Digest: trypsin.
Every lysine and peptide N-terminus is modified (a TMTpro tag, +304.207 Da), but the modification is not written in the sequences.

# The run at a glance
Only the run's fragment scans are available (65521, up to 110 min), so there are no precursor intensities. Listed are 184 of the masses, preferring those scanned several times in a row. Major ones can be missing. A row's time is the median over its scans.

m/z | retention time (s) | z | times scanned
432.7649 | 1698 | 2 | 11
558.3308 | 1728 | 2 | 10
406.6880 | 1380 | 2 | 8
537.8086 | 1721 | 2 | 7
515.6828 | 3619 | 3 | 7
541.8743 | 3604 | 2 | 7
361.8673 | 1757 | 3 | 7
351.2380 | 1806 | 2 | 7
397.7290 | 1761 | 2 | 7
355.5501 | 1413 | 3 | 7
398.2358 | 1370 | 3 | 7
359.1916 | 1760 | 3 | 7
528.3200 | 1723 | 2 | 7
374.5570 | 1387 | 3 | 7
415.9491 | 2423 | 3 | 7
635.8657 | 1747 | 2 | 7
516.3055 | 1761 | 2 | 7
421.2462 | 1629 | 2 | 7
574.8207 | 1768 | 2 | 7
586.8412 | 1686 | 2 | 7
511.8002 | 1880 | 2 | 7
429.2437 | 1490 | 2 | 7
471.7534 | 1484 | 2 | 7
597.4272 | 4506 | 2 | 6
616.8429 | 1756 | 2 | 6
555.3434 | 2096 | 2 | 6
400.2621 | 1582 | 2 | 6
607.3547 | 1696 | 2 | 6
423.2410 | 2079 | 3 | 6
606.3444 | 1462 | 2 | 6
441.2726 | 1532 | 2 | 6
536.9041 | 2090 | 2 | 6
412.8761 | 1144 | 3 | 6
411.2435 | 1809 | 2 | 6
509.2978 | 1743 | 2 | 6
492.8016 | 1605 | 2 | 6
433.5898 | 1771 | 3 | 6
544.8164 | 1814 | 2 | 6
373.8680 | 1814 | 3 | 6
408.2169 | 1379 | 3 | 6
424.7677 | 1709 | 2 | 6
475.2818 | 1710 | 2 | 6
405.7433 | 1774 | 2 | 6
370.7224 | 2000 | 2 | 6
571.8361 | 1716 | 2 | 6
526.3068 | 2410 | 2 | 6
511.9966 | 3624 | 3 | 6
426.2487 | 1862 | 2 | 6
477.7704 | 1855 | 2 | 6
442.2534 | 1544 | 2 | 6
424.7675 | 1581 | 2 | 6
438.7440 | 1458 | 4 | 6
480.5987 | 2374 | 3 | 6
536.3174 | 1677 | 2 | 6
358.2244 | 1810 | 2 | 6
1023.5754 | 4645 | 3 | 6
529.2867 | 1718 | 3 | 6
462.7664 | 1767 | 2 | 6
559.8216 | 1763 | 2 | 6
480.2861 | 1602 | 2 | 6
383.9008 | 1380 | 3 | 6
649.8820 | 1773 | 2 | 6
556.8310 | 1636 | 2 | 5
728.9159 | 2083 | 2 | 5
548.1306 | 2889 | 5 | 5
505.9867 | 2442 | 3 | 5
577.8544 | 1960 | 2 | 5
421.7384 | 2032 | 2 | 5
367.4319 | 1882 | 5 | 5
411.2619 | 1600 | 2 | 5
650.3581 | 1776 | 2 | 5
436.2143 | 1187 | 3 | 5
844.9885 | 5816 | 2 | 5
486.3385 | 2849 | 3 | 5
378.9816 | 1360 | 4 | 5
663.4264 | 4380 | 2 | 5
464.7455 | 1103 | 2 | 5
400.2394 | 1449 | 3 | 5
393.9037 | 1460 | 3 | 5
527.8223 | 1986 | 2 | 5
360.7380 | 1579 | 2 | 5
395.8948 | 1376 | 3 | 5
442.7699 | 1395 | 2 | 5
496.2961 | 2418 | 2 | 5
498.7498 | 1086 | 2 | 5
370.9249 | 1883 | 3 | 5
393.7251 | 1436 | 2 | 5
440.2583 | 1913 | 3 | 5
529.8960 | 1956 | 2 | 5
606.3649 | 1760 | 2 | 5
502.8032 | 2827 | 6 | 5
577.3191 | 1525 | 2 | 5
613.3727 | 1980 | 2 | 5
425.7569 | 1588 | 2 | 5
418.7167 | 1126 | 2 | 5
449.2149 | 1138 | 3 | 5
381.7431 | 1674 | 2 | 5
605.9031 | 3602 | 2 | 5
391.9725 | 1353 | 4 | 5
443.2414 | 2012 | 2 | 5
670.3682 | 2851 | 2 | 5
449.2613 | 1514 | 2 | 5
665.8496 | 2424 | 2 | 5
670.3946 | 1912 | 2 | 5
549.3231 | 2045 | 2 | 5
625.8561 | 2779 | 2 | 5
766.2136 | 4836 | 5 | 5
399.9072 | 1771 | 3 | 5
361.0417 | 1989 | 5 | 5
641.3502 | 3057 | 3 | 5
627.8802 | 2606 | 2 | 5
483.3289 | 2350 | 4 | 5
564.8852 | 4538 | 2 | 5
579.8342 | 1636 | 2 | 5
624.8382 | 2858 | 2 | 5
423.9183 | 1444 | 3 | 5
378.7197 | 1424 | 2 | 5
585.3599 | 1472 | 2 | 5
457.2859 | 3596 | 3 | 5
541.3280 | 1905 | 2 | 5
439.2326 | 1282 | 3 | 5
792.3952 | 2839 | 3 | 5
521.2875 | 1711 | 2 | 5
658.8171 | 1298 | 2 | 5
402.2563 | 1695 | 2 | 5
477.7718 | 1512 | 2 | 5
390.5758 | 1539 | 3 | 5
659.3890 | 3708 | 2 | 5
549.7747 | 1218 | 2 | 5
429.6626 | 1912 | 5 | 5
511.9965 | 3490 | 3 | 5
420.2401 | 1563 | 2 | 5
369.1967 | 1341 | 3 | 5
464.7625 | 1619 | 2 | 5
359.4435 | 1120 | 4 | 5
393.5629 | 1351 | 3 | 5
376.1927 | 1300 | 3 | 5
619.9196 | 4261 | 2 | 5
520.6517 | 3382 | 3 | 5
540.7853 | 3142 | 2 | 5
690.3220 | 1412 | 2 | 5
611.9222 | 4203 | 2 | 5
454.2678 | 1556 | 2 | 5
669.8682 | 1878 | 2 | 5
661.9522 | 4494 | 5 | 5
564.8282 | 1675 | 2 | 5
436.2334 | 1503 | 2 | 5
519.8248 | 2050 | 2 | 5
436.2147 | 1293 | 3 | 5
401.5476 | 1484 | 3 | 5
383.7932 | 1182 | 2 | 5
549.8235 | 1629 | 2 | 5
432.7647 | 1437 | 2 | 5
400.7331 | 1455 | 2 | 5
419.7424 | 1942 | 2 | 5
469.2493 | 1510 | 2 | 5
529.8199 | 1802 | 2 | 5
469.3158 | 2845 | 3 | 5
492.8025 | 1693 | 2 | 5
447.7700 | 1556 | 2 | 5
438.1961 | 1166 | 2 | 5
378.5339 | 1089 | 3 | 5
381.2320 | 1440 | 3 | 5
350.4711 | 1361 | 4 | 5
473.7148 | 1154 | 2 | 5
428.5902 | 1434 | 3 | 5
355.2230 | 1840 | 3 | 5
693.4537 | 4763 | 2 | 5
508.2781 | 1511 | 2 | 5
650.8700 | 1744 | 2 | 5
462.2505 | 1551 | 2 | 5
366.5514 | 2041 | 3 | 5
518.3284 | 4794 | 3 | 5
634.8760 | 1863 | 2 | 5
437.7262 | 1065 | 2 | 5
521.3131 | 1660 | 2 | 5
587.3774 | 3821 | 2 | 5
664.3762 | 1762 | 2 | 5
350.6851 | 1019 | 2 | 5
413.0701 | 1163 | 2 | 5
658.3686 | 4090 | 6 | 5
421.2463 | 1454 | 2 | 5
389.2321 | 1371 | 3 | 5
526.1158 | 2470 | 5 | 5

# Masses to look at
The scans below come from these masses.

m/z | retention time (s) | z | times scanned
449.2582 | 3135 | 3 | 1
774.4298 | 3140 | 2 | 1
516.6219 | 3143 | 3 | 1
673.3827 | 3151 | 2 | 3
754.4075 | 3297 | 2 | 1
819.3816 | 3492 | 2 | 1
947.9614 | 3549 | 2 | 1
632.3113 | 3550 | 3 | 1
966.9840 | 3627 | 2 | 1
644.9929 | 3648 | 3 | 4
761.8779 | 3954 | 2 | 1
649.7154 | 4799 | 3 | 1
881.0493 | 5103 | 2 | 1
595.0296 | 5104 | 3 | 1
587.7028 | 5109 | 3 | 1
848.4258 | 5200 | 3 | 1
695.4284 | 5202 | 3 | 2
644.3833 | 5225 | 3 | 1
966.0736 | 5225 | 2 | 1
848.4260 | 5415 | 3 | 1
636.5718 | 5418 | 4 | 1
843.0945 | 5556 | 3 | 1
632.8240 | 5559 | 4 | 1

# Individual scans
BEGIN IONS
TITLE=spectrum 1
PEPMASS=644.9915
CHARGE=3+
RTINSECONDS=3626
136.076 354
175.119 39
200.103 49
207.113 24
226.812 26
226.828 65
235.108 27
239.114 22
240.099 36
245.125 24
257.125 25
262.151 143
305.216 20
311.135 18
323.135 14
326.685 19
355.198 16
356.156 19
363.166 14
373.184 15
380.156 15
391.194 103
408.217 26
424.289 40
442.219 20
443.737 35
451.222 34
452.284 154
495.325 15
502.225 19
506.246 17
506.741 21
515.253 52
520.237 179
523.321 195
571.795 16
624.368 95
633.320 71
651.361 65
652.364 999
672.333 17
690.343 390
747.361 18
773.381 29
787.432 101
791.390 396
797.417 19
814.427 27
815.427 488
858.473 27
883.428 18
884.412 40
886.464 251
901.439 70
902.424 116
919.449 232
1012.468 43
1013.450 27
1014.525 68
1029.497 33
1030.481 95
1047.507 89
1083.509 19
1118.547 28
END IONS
Assignments:
- y1, 175.119
- y2, 262.151
- y3, 391.194
- y4, 520.237
- y5, 633.320
- y6, 690.343
- y7, 791.390
- y8, 919.449
- y9, 1047.507
- y10, 1118.547
- b1, 452.284
- b2, 523.321
- b3, 652.364
- b4, 815.427
- b5, 886.464
- b6, 1014.525
- y2-17, 245.125
- y3-18, 373.184
- y4-18, 502.225
- y6-18, 672.333
- y7-18, 773.381
- y8-18, 901.439
- y8-17, 902.424
- y8-18^2+, 451.222
- y9-18, 1029.497
- y9-17, 1030.481
- y9-18^2+, 515.253
- b4-18, 797.417
- a1, 424.289
- a2, 495.325
- a3, 624.368
- a4, 787.432
- a5, 858.473
- int(AQ), 200.103
- int(YA-28), 207.113
- int(YA), 235.108
- int(QQ), 257.125
- int(YAQ), 363.166
- imm(Y), 136.076
- tag ion, 305.216
Peptide call: FAEYAQQTGIEESR - 99%

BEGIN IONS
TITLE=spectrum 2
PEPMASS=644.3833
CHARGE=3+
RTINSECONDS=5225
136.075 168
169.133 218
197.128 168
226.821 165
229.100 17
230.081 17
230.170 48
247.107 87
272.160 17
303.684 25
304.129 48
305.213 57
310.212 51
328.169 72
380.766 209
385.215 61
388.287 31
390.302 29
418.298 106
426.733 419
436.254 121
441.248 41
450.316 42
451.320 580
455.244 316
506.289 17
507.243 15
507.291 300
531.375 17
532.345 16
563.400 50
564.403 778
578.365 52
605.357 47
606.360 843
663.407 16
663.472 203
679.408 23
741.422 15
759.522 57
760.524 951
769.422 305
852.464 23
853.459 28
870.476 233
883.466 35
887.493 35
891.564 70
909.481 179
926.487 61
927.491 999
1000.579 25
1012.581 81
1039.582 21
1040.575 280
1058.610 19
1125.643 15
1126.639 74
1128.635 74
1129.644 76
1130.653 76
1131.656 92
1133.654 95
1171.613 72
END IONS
Assignments:
- y1, 451.320
- y2, 564.403
- y3, 663.472
- y4, 760.524
- y4^2+, 380.766
- y5, 891.564
- b1, 436.254
- b2, 507.291
- b3, 606.360
- b4, 769.422
- b5, 870.476
- b6, 927.491
- b7, 1040.575
- b8, 1171.613
- b5-18, 852.464
- b6-18, 909.481
- a3, 578.365
- a7, 1012.581
- int(PV-28), 169.133
- int(PV), 197.128
- int(MP), 229.100
- int(TGI), 272.160
- int(PVL), 310.212
- int(MPV), 328.169
- imm(Y), 136.075
- tag ion, 305.213
Peptide call: MAVYTGIMPVLK - 99%

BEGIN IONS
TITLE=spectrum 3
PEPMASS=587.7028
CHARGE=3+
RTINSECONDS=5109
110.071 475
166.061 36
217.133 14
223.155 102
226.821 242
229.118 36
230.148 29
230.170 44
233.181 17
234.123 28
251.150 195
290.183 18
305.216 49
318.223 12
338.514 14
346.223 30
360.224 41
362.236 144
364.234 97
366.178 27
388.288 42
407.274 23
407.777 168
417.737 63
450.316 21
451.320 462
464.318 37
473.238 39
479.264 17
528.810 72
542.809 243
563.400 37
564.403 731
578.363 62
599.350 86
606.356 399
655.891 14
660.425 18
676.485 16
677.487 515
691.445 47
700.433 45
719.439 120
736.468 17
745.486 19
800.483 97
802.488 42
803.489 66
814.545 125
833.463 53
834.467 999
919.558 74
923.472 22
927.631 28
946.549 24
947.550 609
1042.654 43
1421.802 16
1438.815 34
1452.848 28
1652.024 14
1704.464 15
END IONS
Assignments:
- y1, 451.320
- y2, 564.403
- y3, 677.487
- y4, 814.545
- y4^2+, 407.777
- y5, 927.631
- y5^2+, 464.318
- y6, 1042.654
- y9^2+, 700.433
- b1, 362.236
- b3, 606.356
- b4, 719.439
- b5, 834.467
- b6, 947.550
- b7^2+, 542.809
- b8^2+, 599.350
- b9^2+, 655.891
- a3, 578.363
- a4, 691.445
- a6, 919.558
- int(LH-28), 223.155
- int(ID), 229.118
- int(LH), 251.150
- int(LHL), 364.234
- int(DLH), 366.178
- int(PFID), 473.238
- int(IDLH), 479.264
- imm(H), 110.071
- tag ion, 305.216
Peptide call: GPFIDLHLLK - 99%

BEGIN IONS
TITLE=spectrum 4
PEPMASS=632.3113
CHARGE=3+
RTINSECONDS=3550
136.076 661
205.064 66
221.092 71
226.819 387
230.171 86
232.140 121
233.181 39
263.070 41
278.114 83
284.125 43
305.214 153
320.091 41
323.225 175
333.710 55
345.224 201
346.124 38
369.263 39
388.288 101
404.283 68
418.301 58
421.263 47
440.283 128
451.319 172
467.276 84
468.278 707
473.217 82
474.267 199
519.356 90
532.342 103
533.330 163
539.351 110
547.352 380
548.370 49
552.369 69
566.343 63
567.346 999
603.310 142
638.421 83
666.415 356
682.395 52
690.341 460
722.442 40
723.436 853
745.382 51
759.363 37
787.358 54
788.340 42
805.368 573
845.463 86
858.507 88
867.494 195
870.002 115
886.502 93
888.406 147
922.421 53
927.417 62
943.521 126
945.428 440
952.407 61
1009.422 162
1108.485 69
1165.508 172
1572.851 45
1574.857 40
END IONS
Assignments:
- y2, 232.140
- y3, 345.224
- y4, 474.267
- y5, 603.310
- y6, 690.341
- y7, 805.368
- y8, 952.407
- y9, 1009.422
- b1, 468.278
- b2, 567.346
- b3, 666.415
- b4, 723.436
- b5, 886.502
- b6, 943.521
- y7-18, 787.358
- y7-17, 788.340
- y8-64, 888.406
- y9-64, 945.428
- y10-64, 1108.485
- y11-64, 1165.508
- a1, 440.283
- a2, 539.351
- a3, 638.421
- a5, 858.507
- int(GM[Oxidation]), 205.064
- int(GY), 221.092
- int(M[Oxidation]D), 263.070
- int(GYG), 278.114
- int(GM[Oxidation]D), 320.091
- int(SEE), 346.124
- imm(Y), 136.076
- tag ion, 305.214
Peptide call: YVVGYGM[Oxidation]DSEELGR - 70%; alternatively YVVGYGM[Oxidation]DSEEIGR - 30%
Leucine and isoleucine cannot be told apart here.

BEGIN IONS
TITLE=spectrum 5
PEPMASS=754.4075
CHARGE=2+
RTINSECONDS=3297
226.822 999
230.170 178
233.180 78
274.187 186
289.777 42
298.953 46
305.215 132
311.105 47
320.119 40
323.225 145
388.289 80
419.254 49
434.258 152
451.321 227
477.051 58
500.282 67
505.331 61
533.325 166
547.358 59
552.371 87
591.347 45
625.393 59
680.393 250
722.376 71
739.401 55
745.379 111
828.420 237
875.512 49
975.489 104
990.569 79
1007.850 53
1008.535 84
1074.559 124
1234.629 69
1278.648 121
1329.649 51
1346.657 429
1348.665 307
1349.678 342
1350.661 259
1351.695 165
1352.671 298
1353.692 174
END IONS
Assignments:
- y2, 274.187
- y4, 500.282
- y8, 828.420
- y9, 975.489
- y10, 1074.559
- b1, 434.258
- b2, 533.325
- b3, 680.393
- b7, 1008.535
- b9, 1234.629
- a2, 505.331
- tag ion, 305.215
Peptide call: EVFPGSSPEVR - 99%

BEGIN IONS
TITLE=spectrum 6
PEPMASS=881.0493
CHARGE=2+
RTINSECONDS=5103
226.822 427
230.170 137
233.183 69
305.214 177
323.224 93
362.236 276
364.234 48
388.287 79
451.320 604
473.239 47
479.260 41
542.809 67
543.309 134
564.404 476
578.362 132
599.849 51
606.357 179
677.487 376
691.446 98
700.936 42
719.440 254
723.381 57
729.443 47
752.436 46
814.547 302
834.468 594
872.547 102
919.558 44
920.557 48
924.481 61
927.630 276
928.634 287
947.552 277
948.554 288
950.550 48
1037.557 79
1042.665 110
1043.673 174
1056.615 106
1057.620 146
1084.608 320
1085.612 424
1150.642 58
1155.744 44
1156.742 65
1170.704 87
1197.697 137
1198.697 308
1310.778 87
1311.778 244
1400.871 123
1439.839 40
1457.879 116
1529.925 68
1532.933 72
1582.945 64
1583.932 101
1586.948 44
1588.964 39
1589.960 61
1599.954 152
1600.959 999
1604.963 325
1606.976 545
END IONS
The same neutral mass as scan 3, at another charge and at about the same time. The peaks in common include that scan's b6, b7^2+, y1, y2, y3, y4, y5 and y6.
Assignments:
- y1, 451.320
- y2, 564.404
- y3, 677.487
- y4, 814.547
- y5, 927.630
- y6, 1042.665
- y7, 1155.744
- b1, 362.236
- b3, 606.357
- b4, 719.440
- b5, 834.468
- b6, 947.552
- b7, 1084.608
- b7^2+, 542.809
- b8, 1197.697
- b9, 1310.778
- a3, 578.362
- a4, 691.446
- a6, 919.558
- a7, 1056.615
- int(LHL), 364.234
- int(PFID), 473.239
- int(IDLH), 479.260
- int(PFIDLH), 723.381
- tag ion, 305.214
- a6 M+1, 920.557
- y5 M+1, 928.634
- b6 M+1, 948.554
- b7 M+1, 1085.612
Peptide call: GPFIDLHLLK - 99%

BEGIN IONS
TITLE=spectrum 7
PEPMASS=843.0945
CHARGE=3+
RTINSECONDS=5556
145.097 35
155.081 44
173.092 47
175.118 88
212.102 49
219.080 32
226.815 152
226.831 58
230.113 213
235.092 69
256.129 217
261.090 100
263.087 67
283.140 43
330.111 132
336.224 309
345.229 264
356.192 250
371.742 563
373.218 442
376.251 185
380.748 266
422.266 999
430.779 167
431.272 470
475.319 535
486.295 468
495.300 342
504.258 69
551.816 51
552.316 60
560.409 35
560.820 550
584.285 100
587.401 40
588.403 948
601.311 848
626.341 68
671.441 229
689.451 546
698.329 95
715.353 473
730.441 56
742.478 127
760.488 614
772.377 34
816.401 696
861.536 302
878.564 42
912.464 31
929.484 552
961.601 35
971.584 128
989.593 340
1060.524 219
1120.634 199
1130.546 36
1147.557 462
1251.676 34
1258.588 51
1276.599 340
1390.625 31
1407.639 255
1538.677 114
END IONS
Assignments:
- y1, 175.118
- y3, 373.218
- y4, 504.258
- y5, 601.311
- y6, 715.353
- y7, 816.401
- y8, 929.484
- y9, 1060.524
- y10, 1147.557
- y11, 1276.599
- y12, 1407.639
- y13, 1538.677
- b1, 376.251
- b2, 475.319
- b3, 588.403
- b4, 689.451
- b5, 760.488
- b6, 861.536
- b7, 989.593
- b8, 1120.634
- b9, 1251.676
- y3-17, 356.192
- y5-17, 584.285
- y6-17, 698.329
- y8-17, 912.464
- y11-18, 1258.588
- y12-17, 1390.625
- b4-18, 671.441
- b5-18, 742.478
- b7-18, 971.584
- a3, 560.409
- a7, 961.601
- int(TA-28), 145.097
- int(TA-18), 155.081
- int(TA), 173.092
- int(NP), 212.102
- int(SM), 219.080
- int(TQ), 230.113
- int(MM-28), 235.092
- int(ME), 261.090
- int(MM), 263.087
Peptide call: AVITATQMMESMITNPMPTR - 99%

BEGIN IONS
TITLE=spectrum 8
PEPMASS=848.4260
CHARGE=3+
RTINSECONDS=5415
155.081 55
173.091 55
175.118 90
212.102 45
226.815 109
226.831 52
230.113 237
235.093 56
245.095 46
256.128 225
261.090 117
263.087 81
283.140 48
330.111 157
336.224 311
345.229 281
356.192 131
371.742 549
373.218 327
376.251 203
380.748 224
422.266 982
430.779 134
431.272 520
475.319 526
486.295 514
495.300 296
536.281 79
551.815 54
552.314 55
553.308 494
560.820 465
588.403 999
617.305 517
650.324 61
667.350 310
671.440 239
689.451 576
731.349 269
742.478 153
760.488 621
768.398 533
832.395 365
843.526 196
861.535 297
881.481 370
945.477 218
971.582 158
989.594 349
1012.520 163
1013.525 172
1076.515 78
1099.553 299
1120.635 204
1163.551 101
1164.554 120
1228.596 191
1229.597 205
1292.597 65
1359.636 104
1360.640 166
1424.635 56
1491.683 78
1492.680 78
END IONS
Relative to scan 7, this peptide measures about 15.99 Da heavier. Shared peaks include that scan's b3, b4, b5, b6, b7, b8, y1 and y3. Moved by the same mass: that scan's y5 to 617.305, y6 to 731.349, y7 to 832.395, y8 to 945.477, y9 to 1076.515.
Assignments:
- y1, 175.118
- y3, 373.218
- y5, 617.305
- y6, 731.349
- y7, 832.395
- y8, 945.477
- y9, 1076.515
- y10, 1163.551
- y11, 1292.597
- b1, 376.251
- b2, 475.319
- b3, 588.403
- b4, 689.451
- b5, 760.488
- b6, 861.535
- b7, 989.594
- b8, 1120.635
- y3-17, 356.192
- y5-64, 553.308
- y6-64, 667.350
- y7-64, 768.398
- y8-64, 881.481
- y9-64, 1012.520
- y10-64, 1099.553
- y11-64, 1228.596
- y12-64, 1359.636
- b4-18, 671.440
- b5-18, 742.478
- b6-18, 843.526
- b7-18, 971.582
- int(TA-18), 155.081
- int(TA), 173.091
- int(NP), 212.102
- int(TQ), 230.113
- int(MM-28), 235.093
- int(PM[Oxidation]), 245.095
- int(ME), 261.090
- int(MM), 263.087
- y9-64 M+1, 1013.525
- y10 M+1, 1164.554
- y11-64 M+1, 1229.597
- y12-64 M+1, 1360.640
Peptide call: AVITATQMMESMITNPM[Oxidation]PTR - 99%

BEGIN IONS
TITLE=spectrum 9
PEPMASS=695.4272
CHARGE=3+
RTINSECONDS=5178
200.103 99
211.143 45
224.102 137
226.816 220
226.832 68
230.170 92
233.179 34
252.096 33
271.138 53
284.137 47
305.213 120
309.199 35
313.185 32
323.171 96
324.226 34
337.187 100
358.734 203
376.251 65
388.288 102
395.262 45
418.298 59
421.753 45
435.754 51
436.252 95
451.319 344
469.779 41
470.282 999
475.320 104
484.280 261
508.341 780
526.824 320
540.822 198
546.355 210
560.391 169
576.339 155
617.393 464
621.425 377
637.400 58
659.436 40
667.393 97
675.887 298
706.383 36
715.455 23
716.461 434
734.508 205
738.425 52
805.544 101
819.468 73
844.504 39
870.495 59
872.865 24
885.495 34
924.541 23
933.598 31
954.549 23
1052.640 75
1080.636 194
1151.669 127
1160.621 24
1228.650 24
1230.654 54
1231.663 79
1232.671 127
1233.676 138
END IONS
Assignments:
- y1, 451.319
- y2, 508.341
- y3, 621.425
- y4, 734.508
- y5, 805.544
- y6, 933.598
- b1, 376.251
- b2, 475.320
- b3, 546.355
- b4, 617.393
- b5, 716.461
- b7, 870.495
- b9, 1080.636
- b10, 1151.669
- a9, 1052.640
- int(N[Ammonia-loss]GP), 252.096
- int(AQA), 271.138
- int(IAQ), 313.185
- tag ion, 305.213
Peptide call: AVAAVN[Ammonia-loss]GPIAQALIGK - 35%; alternatively AVAAVN[Ammonia-loss]GPIAQAILGK - 35%; alternatively something unlisted - 30%
Leucine and isoleucine cannot be told apart here.

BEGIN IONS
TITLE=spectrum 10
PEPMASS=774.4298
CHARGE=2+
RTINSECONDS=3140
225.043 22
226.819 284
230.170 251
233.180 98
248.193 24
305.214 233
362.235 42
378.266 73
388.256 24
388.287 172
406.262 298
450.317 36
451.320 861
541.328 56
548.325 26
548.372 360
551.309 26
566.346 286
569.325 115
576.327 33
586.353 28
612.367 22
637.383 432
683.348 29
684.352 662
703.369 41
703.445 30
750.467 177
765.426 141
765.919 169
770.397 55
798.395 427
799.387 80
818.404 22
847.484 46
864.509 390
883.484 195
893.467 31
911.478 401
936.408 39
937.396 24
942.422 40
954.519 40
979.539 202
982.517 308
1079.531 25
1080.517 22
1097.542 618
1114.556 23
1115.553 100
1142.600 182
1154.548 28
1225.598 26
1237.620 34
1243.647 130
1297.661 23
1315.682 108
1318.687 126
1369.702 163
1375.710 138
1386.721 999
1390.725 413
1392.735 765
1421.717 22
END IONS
Assignments:
- y1, 451.320
- y2, 566.346
- y3, 637.383
- y4, 750.467
- y5, 864.509
- y6, 979.539
- y7, 1142.600
- b1, 406.262
- b2, 569.325
- b3, 684.352
- b4, 798.395
- b5, 911.478
- b6, 982.517
- b7, 1097.542
- y5-17, 847.484
- b2-18, 551.309
- b5-18, 893.467
- b7-18, 1079.531
- b7-17, 1080.517
- a1, 378.266
- a2, 541.328
- a4, 770.397
- a5, 883.484
- a6, 954.519
- prec-18^2+, 765.426
- prec-17^2+, 765.919
- tag ion, 305.214
Peptide call: TYDNLADK - 99%

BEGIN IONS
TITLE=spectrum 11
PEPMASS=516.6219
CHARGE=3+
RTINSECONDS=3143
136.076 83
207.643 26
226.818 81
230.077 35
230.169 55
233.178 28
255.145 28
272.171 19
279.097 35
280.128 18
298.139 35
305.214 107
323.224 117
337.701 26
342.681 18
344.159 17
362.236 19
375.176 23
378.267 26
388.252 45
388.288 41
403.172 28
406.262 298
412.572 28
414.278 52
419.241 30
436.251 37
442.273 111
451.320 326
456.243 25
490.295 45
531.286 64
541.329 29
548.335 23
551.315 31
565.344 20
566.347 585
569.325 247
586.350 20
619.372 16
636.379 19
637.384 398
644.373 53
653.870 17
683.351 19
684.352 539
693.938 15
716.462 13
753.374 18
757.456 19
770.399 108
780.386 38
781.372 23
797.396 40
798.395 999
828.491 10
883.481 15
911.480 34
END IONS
The same neutral mass as scan 10, at another charge and at about the same time. The peaks in common include scan 10's b1, b2, b3, b4, b5, y1, y2 and y3.
Assignments:
- y1, 451.320
- y2, 566.347
- y3, 637.384
- b1, 406.262
- b2, 569.325
- b3, 684.352
- b4, 798.395
- b5, 911.480
- y2-18, 548.335
- y3-18, 619.372
- b2-18, 551.315
- b4-18, 780.386
- b4-17, 781.372
- a1, 378.267
- a2, 541.329
- a4, 770.399
- a5, 883.481
- int(DN), 230.077
- int(YD), 279.097
- imm(Y), 136.076
- tag ion, 305.214
Peptide call: TYDNLADK - 99%

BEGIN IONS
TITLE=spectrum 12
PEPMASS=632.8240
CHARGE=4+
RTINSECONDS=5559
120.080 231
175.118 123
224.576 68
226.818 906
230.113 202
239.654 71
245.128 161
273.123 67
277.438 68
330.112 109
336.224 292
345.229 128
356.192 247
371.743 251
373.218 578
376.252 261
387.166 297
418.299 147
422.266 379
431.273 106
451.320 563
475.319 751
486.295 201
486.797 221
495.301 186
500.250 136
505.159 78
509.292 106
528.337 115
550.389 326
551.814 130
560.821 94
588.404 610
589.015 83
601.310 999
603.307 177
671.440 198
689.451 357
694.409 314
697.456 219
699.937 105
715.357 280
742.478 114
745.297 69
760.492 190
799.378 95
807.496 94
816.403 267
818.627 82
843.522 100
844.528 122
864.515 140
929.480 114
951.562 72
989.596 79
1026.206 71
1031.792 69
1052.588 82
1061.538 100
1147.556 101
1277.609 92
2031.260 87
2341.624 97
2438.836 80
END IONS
Assignments:
- y1, 175.118
- y3, 373.218
- y5, 601.310
- y6, 715.357
- y7, 816.403
- y8, 929.480
- y10, 1147.556
- b1, 376.252
- b2, 475.319
- b3, 588.404
- b4, 689.451
- b5, 760.492
- b7, 989.596
- y3-17, 356.192
- y7-17, 799.378
- b4-18, 671.440
- b5-18, 742.478
- b6-18, 843.522
- int(TQ), 230.113
- b6-18 M+1, 844.528
Peptide call: AVITATQMMESMITNPMPTR with an M+1 precursor - 99%

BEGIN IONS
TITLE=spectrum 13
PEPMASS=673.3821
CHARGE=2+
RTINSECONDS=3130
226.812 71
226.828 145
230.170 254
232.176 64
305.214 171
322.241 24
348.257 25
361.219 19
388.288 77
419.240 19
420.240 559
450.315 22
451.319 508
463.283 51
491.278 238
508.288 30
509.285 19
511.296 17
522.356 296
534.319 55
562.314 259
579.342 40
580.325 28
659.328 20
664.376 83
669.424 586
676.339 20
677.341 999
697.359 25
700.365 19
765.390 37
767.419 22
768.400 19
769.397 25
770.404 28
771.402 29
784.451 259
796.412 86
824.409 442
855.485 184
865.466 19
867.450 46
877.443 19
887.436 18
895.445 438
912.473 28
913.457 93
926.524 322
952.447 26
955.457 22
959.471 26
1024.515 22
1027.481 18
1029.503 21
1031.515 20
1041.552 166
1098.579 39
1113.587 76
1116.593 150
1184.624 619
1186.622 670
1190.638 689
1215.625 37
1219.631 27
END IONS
Assignments:
- y1, 451.319
- y2, 522.356
- y3, 669.424
- y4, 784.451
- y5, 855.485
- y6, 926.524
- b1, 420.240
- b2, 491.278
- b3, 562.314
- b4, 677.341
- b5, 824.409
- b6, 895.445
- y4-17, 767.419
- y5-18^2+, 419.240
- b4-18, 659.328
- b6-18, 877.443
- a2, 463.283
- a3, 534.319
- a5, 796.412
- a6, 867.450
- prec-18^2+, 664.376
- tag ion, 305.214
Peptide call: DAADFAK - 99%

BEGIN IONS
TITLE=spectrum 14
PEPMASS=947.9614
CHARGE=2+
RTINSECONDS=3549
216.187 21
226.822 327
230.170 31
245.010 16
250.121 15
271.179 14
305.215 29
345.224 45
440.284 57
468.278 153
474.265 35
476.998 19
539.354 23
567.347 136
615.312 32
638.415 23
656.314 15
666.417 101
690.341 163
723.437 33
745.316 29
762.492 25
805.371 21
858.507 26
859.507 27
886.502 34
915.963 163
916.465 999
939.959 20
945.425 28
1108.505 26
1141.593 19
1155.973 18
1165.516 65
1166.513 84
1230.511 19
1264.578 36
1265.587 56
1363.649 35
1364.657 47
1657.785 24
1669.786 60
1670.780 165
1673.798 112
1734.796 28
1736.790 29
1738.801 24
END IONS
Assignments:
- y3, 345.224
- y4, 474.265
- y6, 690.341
- y7, 805.371
- b1, 468.278
- b2, 567.347
- b3, 666.417
- b4, 723.437
- b5, 886.502
- y9-64, 945.425
- y11-64, 1165.516
- y12-64, 1264.578
- y13-64, 1363.649
- b8-64, 1141.593
- a1, 440.284
- a2, 539.354
- a3, 638.415
- a5, 858.507
- prec-64^2+, 915.963
- tag ion, 305.215
- a5 M+1, 859.507
- y11-64 M+1, 1166.513
- y12-64 M+1, 1265.587
- y13-64 M+1, 1364.657
Peptide call: YVVGYGM[Oxidation]DSEELGR - 70%; alternatively YVVGYGM[Oxidation]DSEEIGR - 30%
Leucine and isoleucine cannot be told apart here.

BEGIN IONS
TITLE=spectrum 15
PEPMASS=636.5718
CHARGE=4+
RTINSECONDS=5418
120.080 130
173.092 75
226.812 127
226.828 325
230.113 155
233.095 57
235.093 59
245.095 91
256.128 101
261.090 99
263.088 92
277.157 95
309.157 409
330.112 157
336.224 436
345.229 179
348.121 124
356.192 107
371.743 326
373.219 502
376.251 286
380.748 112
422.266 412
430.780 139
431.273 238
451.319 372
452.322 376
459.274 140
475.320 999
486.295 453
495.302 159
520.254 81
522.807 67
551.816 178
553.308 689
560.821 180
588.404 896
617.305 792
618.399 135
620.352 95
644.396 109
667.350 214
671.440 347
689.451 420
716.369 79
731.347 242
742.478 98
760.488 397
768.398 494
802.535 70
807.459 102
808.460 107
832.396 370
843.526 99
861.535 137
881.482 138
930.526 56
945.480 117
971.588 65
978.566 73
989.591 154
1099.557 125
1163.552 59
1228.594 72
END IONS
The same neutral mass as scan 8, in a different charge state and at about the same time. The peaks in common include scan 8's b6, b7, y3, y5, y6, y7, y8 and y10.
Assignments:
- y3, 373.219
- y4, 520.254
- y5, 617.305
- y5^2+, 309.157
- y6, 731.347
- y7, 832.396
- y8, 945.480
- y10, 1163.552
- b1, 376.251
- b2, 475.320
- b3, 588.404
- b4, 689.451
- b5, 760.488
- b6, 861.535
- b7, 989.591
- y3-17, 356.192
- y5-64, 553.308
- y5-64^2+, 277.157
- y6-64, 667.350
- y7-64, 768.398
- y8-64, 881.482
- y10-64, 1099.557
- y11-64, 1228.594
- b4-18, 671.440
- b5-18, 742.478
- b6-18, 843.526
- b7-18, 971.588
- int(TA), 173.092
- int(TQ), 230.113
- int(ME-28), 233.095
- int(MM-28), 235.093
- int(PM[Oxidation]), 245.095
- int(ME), 261.090
- int(MM), 263.088
- int(MES-18), 330.112
- int(MES), 348.121
Peptide call: AVITATQMMESMITNPM[Oxidation]PTR - 99%

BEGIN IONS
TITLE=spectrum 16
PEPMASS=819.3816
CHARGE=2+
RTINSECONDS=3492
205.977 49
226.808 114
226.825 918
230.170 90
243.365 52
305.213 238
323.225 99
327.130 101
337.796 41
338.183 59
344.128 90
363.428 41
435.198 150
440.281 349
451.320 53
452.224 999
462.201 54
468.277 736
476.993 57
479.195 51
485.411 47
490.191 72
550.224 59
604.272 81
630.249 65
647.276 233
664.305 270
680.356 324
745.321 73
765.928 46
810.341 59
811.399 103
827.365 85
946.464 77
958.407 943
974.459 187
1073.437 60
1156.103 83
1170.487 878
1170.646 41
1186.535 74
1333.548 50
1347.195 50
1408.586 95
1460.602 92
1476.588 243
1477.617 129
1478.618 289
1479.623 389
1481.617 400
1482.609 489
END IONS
Assignments:
- y2, 338.183
- y3, 452.224
- y5, 664.305
- y6, 827.365
- y7, 958.407
- y8, 1073.437
- y9, 1170.487
- b1, 468.277
- b3, 680.356
- b4, 811.399
- b5, 974.459
- b7, 1186.535
- y3-17, 435.198
- y4-17, 550.224
- y5-17, 647.276
- y6-17, 810.341
- a1, 440.281
- a5, 946.464
- int(PDN), 327.130
- int(PDM), 344.128
- int(YPDN), 490.191
- tag ion, 305.213
Peptide call: YPDMYPDNYR - 99%

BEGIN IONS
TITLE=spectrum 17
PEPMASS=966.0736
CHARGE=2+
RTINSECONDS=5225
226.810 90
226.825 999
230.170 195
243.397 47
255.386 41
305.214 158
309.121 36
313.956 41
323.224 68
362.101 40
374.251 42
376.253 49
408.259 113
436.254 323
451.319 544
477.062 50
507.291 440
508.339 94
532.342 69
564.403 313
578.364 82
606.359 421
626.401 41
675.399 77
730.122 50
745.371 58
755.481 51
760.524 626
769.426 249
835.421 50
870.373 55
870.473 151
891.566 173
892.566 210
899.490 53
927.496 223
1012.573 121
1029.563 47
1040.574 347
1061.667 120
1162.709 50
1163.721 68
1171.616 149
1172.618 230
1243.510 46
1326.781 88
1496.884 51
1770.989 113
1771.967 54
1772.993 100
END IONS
Same neutral mass as scan 2, at another charge and at about the same time. Recurring here: that scan's b5, b6, b7, b8, y1, y2, y4 and y5.
Assignments:
- y1, 451.319
- y2, 564.403
- y4, 760.524
- y5, 891.566
- y7, 1061.667
- y8, 1162.709
- b1, 436.254
- b2, 507.291
- b3, 606.359
- b4, 769.426
- b5, 870.473
- b6, 927.496
- b7, 1040.574
- b8, 1171.616
- a1, 408.259
- a3, 578.364
- a7, 1012.573
- tag ion, 305.214
- y8 M+1, 1163.721
Peptide call: MAVYTGIMPVLK - 99%

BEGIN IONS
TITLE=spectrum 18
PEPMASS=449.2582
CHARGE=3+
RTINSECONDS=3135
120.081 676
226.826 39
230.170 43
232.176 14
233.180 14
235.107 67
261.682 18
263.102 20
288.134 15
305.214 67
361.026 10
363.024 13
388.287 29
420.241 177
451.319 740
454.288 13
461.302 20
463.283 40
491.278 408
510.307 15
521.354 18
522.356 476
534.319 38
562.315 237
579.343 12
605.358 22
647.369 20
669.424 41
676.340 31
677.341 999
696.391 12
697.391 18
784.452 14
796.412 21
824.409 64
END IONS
Same neutral mass as scan 13, at another charge and at about the same time. Shared peaks include that scan's b2, b3, b4, b5, y1, y2, y3 and y4.
Assignments:
- y1, 451.319
- y2, 522.356
- y2^2+, 261.682
- y3, 669.424
- y4, 784.452
- b1, 420.241
- b2, 491.278
- b3, 562.315
- b4, 677.341
- b5, 824.409
- a2, 463.283
- a3, 534.319
- a5, 796.412
- int(DF-28), 235.107
- int(DF), 263.102
- imm(F), 120.081
- tag ion, 305.214
Peptide call: DAADFAK - 99%

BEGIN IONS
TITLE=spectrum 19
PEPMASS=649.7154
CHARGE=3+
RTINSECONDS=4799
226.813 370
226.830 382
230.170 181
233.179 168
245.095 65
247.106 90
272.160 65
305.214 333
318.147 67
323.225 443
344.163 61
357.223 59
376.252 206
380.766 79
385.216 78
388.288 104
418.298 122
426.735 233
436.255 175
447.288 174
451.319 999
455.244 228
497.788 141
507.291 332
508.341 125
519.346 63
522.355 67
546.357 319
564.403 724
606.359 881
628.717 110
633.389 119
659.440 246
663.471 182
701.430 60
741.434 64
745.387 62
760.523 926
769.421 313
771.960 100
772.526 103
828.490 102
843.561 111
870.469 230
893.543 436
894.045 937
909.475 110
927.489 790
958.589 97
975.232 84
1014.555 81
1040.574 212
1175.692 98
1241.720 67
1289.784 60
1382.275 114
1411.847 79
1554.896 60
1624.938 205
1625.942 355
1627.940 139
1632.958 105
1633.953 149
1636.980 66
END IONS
Relative to scan 17, this peptide measures about 15.99 Da heavier. Shared peaks include scan 17's b3, b4, b5, b6, b7, y1, y2 and y4.
Assignments:
- y1, 451.319
- y2, 564.403
- y3, 663.471
- y4, 760.523
- y4^2+, 380.766
- b1, 436.255
- b2, 507.291
- b3, 606.359
- b4, 769.421
- b5, 870.469
- b6, 927.489
- b7, 1040.574
- y5-64, 843.561
- b6-18, 909.475
- int(M[Oxidation]P), 245.095
- int(TGI), 272.160
- int(GIM[Oxidation]), 318.147
- int(M[Oxidation]PV), 344.163
- tag ion, 305.214
Peptide call: MAVYTGIM[Oxidation]PVLK - 99%

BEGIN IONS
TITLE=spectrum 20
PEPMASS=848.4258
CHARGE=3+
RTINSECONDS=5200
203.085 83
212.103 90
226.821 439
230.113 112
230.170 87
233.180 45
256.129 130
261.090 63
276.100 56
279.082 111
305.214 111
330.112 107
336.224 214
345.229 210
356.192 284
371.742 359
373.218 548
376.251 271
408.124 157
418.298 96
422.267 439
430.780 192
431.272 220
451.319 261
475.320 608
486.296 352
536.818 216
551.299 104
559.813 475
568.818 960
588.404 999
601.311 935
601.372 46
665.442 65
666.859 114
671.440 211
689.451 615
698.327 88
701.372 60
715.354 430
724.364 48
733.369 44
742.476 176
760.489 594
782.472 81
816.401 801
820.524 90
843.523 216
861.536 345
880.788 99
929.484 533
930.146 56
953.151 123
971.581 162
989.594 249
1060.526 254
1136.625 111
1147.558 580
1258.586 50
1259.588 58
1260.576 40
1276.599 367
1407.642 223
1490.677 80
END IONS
Same precursor as scan 8, but 4 min earlier. A modification may sit on another residue here, which would move the fragments between the two sites. Shared peaks include scan 8's b1, b2, b3, b4, b5, b6, b7 and y3.
Assignments:
- y3, 373.218
- y5, 601.311
- y6, 715.354
- y7, 816.401
- y8, 929.484
- y9, 1060.526
- y10, 1147.558
- y11, 1276.599
- y12, 1407.642
- b1, 376.251
- b2, 475.320
- b3, 588.404
- b4, 689.451
- b5, 760.489
- b6, 861.536
- b7, 989.594
- b8, 1136.625
- y3-17, 356.192
- y6-17, 698.327
- y11-18, 1258.586
- y13-64, 1490.677
- b4-18, 671.440
- b5-18, 742.476
- b6-18, 843.523
- b7-18, 971.581
- int(NP), 212.103
- int(TQ), 230.113
- int(ME), 261.090
- int(QM[Oxidation]), 276.100
- int(M[Oxidation]M), 279.082
- int(M[Oxidation]ME), 408.124
- tag ion, 305.214
- y11-18 M+1, 1259.588
Peptide call: AVITATQM[Oxidation]MESMITNPMPTR - 99%

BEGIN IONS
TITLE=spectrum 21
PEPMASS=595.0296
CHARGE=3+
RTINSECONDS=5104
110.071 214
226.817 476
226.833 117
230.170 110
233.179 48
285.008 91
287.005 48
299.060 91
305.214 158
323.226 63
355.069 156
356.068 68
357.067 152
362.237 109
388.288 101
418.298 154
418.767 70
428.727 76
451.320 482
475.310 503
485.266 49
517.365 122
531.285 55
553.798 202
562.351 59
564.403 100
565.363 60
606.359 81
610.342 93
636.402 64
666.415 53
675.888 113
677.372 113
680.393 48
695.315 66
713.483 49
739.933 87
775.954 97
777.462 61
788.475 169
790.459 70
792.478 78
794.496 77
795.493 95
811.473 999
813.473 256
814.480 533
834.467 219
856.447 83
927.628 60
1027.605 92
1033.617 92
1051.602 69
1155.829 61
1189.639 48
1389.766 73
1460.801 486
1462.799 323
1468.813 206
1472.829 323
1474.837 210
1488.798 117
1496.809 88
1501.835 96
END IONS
Assignments:
- y1, 451.320
- y2, 564.403
- y5, 927.628
- b1, 362.237
- b3, 606.359
- b5, 856.447
- b7^2+, 553.798
- b8^2+, 610.342
- imm(H), 110.071
- tag ion, 305.214
Peptide call: GPFIDLHLLK and a sodium ion in place of a proton (+21.982 Da), position not fixed by the fragments - 40%; alternatively something unlisted - 60%

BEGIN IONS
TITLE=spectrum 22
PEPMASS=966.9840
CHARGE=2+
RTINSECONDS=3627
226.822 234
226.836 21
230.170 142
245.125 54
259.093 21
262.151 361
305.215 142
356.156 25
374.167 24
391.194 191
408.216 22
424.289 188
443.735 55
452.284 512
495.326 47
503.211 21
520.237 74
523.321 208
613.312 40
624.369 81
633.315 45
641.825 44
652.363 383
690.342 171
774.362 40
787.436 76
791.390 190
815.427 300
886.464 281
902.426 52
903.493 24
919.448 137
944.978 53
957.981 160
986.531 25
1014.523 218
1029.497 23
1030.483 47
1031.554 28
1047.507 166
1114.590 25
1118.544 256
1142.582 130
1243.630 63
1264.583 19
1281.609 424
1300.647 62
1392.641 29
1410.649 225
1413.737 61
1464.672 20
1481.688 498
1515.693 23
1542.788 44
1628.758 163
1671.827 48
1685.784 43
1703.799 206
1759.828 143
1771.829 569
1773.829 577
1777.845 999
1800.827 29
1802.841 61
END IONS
The same neutral mass as scan 1, in a different charge state and at about the same time. Shared peaks include that scan's y3, y4, y5, y6, y7, y8, y9 and y10.
Assignments:
- y2, 262.151
- y3, 391.194
- y4, 520.237
- y5, 633.315
- y6, 690.342
- y7, 791.390
- y8, 919.448
- y9, 1047.507
- y10, 1118.544
- y11, 1281.609
- y12, 1410.649
- y13, 1481.688
- b1, 452.284
- b2, 523.321
- b3, 652.363
- b4, 815.427
- b5, 886.464
- b6, 1014.523
- b7, 1142.582
- b8, 1243.630
- b9, 1300.647
- b10, 1413.737
- b11, 1542.788
- b12, 1671.827
- y2-17, 245.125
- y3-17, 374.167
- y4-17, 503.211
- y7-17, 774.362
- y8-17, 902.426
- y9-18, 1029.497
- y9-17, 1030.483
- y11-17, 1264.583
- y12-18, 1392.641
- y13-17, 1464.672
- a1, 424.289
- a2, 495.326
- a3, 624.369
- a4, 787.436
- a6, 986.531
- a7, 1114.590
- prec-18^2+, 957.981
- int(EE), 259.093
- tag ion, 305.215
Peptide call: FAEYAQQTGIEESR - 99%

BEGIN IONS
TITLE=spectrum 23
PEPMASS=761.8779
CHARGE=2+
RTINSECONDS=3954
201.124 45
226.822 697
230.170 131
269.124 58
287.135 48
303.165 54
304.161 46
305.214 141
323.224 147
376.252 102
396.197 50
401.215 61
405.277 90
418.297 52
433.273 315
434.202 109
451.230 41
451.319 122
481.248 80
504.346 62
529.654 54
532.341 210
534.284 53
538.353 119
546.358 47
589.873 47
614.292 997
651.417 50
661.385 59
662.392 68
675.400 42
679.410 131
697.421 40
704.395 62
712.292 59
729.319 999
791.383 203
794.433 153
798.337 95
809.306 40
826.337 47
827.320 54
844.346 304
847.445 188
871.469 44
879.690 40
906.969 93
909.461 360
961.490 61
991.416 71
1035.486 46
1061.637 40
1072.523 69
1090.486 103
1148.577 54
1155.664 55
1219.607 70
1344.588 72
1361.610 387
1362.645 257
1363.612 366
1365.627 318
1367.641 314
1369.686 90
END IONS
Assignments:
- y2, 304.161
- y3, 451.230
- y4, 614.292
- y5, 729.319
- y6, 844.346
- y7, 991.416
- y8, 1090.486
- b1, 433.273
- b2, 532.341
- b3, 679.410
- b4, 794.433
- b5, 909.461
- b6, 1072.523
- y2-17, 287.135
- y3-17, 434.202
- y5-17, 712.292
- y6-18, 826.337
- y6-17, 827.320
- a1, 405.277
- a2, 504.346
- a3, 651.417
- tag ion, 305.214
Peptide call: QVFN[Deamidated]DYFER - 99%

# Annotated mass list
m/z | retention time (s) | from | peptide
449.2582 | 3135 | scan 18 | DAADFAK
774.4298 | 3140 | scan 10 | TYDNLADK
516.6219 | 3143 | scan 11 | TYDNLADK
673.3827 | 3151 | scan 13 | DAADFAK
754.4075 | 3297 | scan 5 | EVFPGSSPEVR
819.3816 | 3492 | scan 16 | YPDMYPDNYR
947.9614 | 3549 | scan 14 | YVVGYGM[Oxidation]DSEELGR (I or L uncertain)
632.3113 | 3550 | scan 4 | YVVGYGM[Oxidation]DSEELGR (I or L uncertain)
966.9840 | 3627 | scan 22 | FAEYAQQTGIEESR
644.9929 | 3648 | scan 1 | FAEYAQQTGIEESR
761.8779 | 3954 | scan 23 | QVFN[Deamidated]DYFER
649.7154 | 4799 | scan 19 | MAVYTGIM[Oxidation]PVLK
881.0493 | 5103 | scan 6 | GPFIDLHLLK
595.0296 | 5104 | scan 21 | GPFIDLHLLK, carrying a sodium ion in place of a proton (+21.982 Da) at an undetermined site (only a guess)
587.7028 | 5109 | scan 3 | GPFIDLHLLK
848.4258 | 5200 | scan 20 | AVITATQM[Oxidation]MESMITNPMPTR
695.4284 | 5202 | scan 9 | AVAAVN[Ammonia-loss]GPIAQALIGK (only a guess)
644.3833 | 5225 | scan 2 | MAVYTGIMPVLK
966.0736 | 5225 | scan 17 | MAVYTGIMPVLK
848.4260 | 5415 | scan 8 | AVITATQMMESMITNPM[Oxidation]PTR
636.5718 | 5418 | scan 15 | AVITATQMMESMITNPM[Oxidation]PTR
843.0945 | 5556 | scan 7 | AVITATQMMESMITNPMPTR
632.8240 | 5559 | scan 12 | AVITATQMMESMITNPMPTR with an M+1 precursor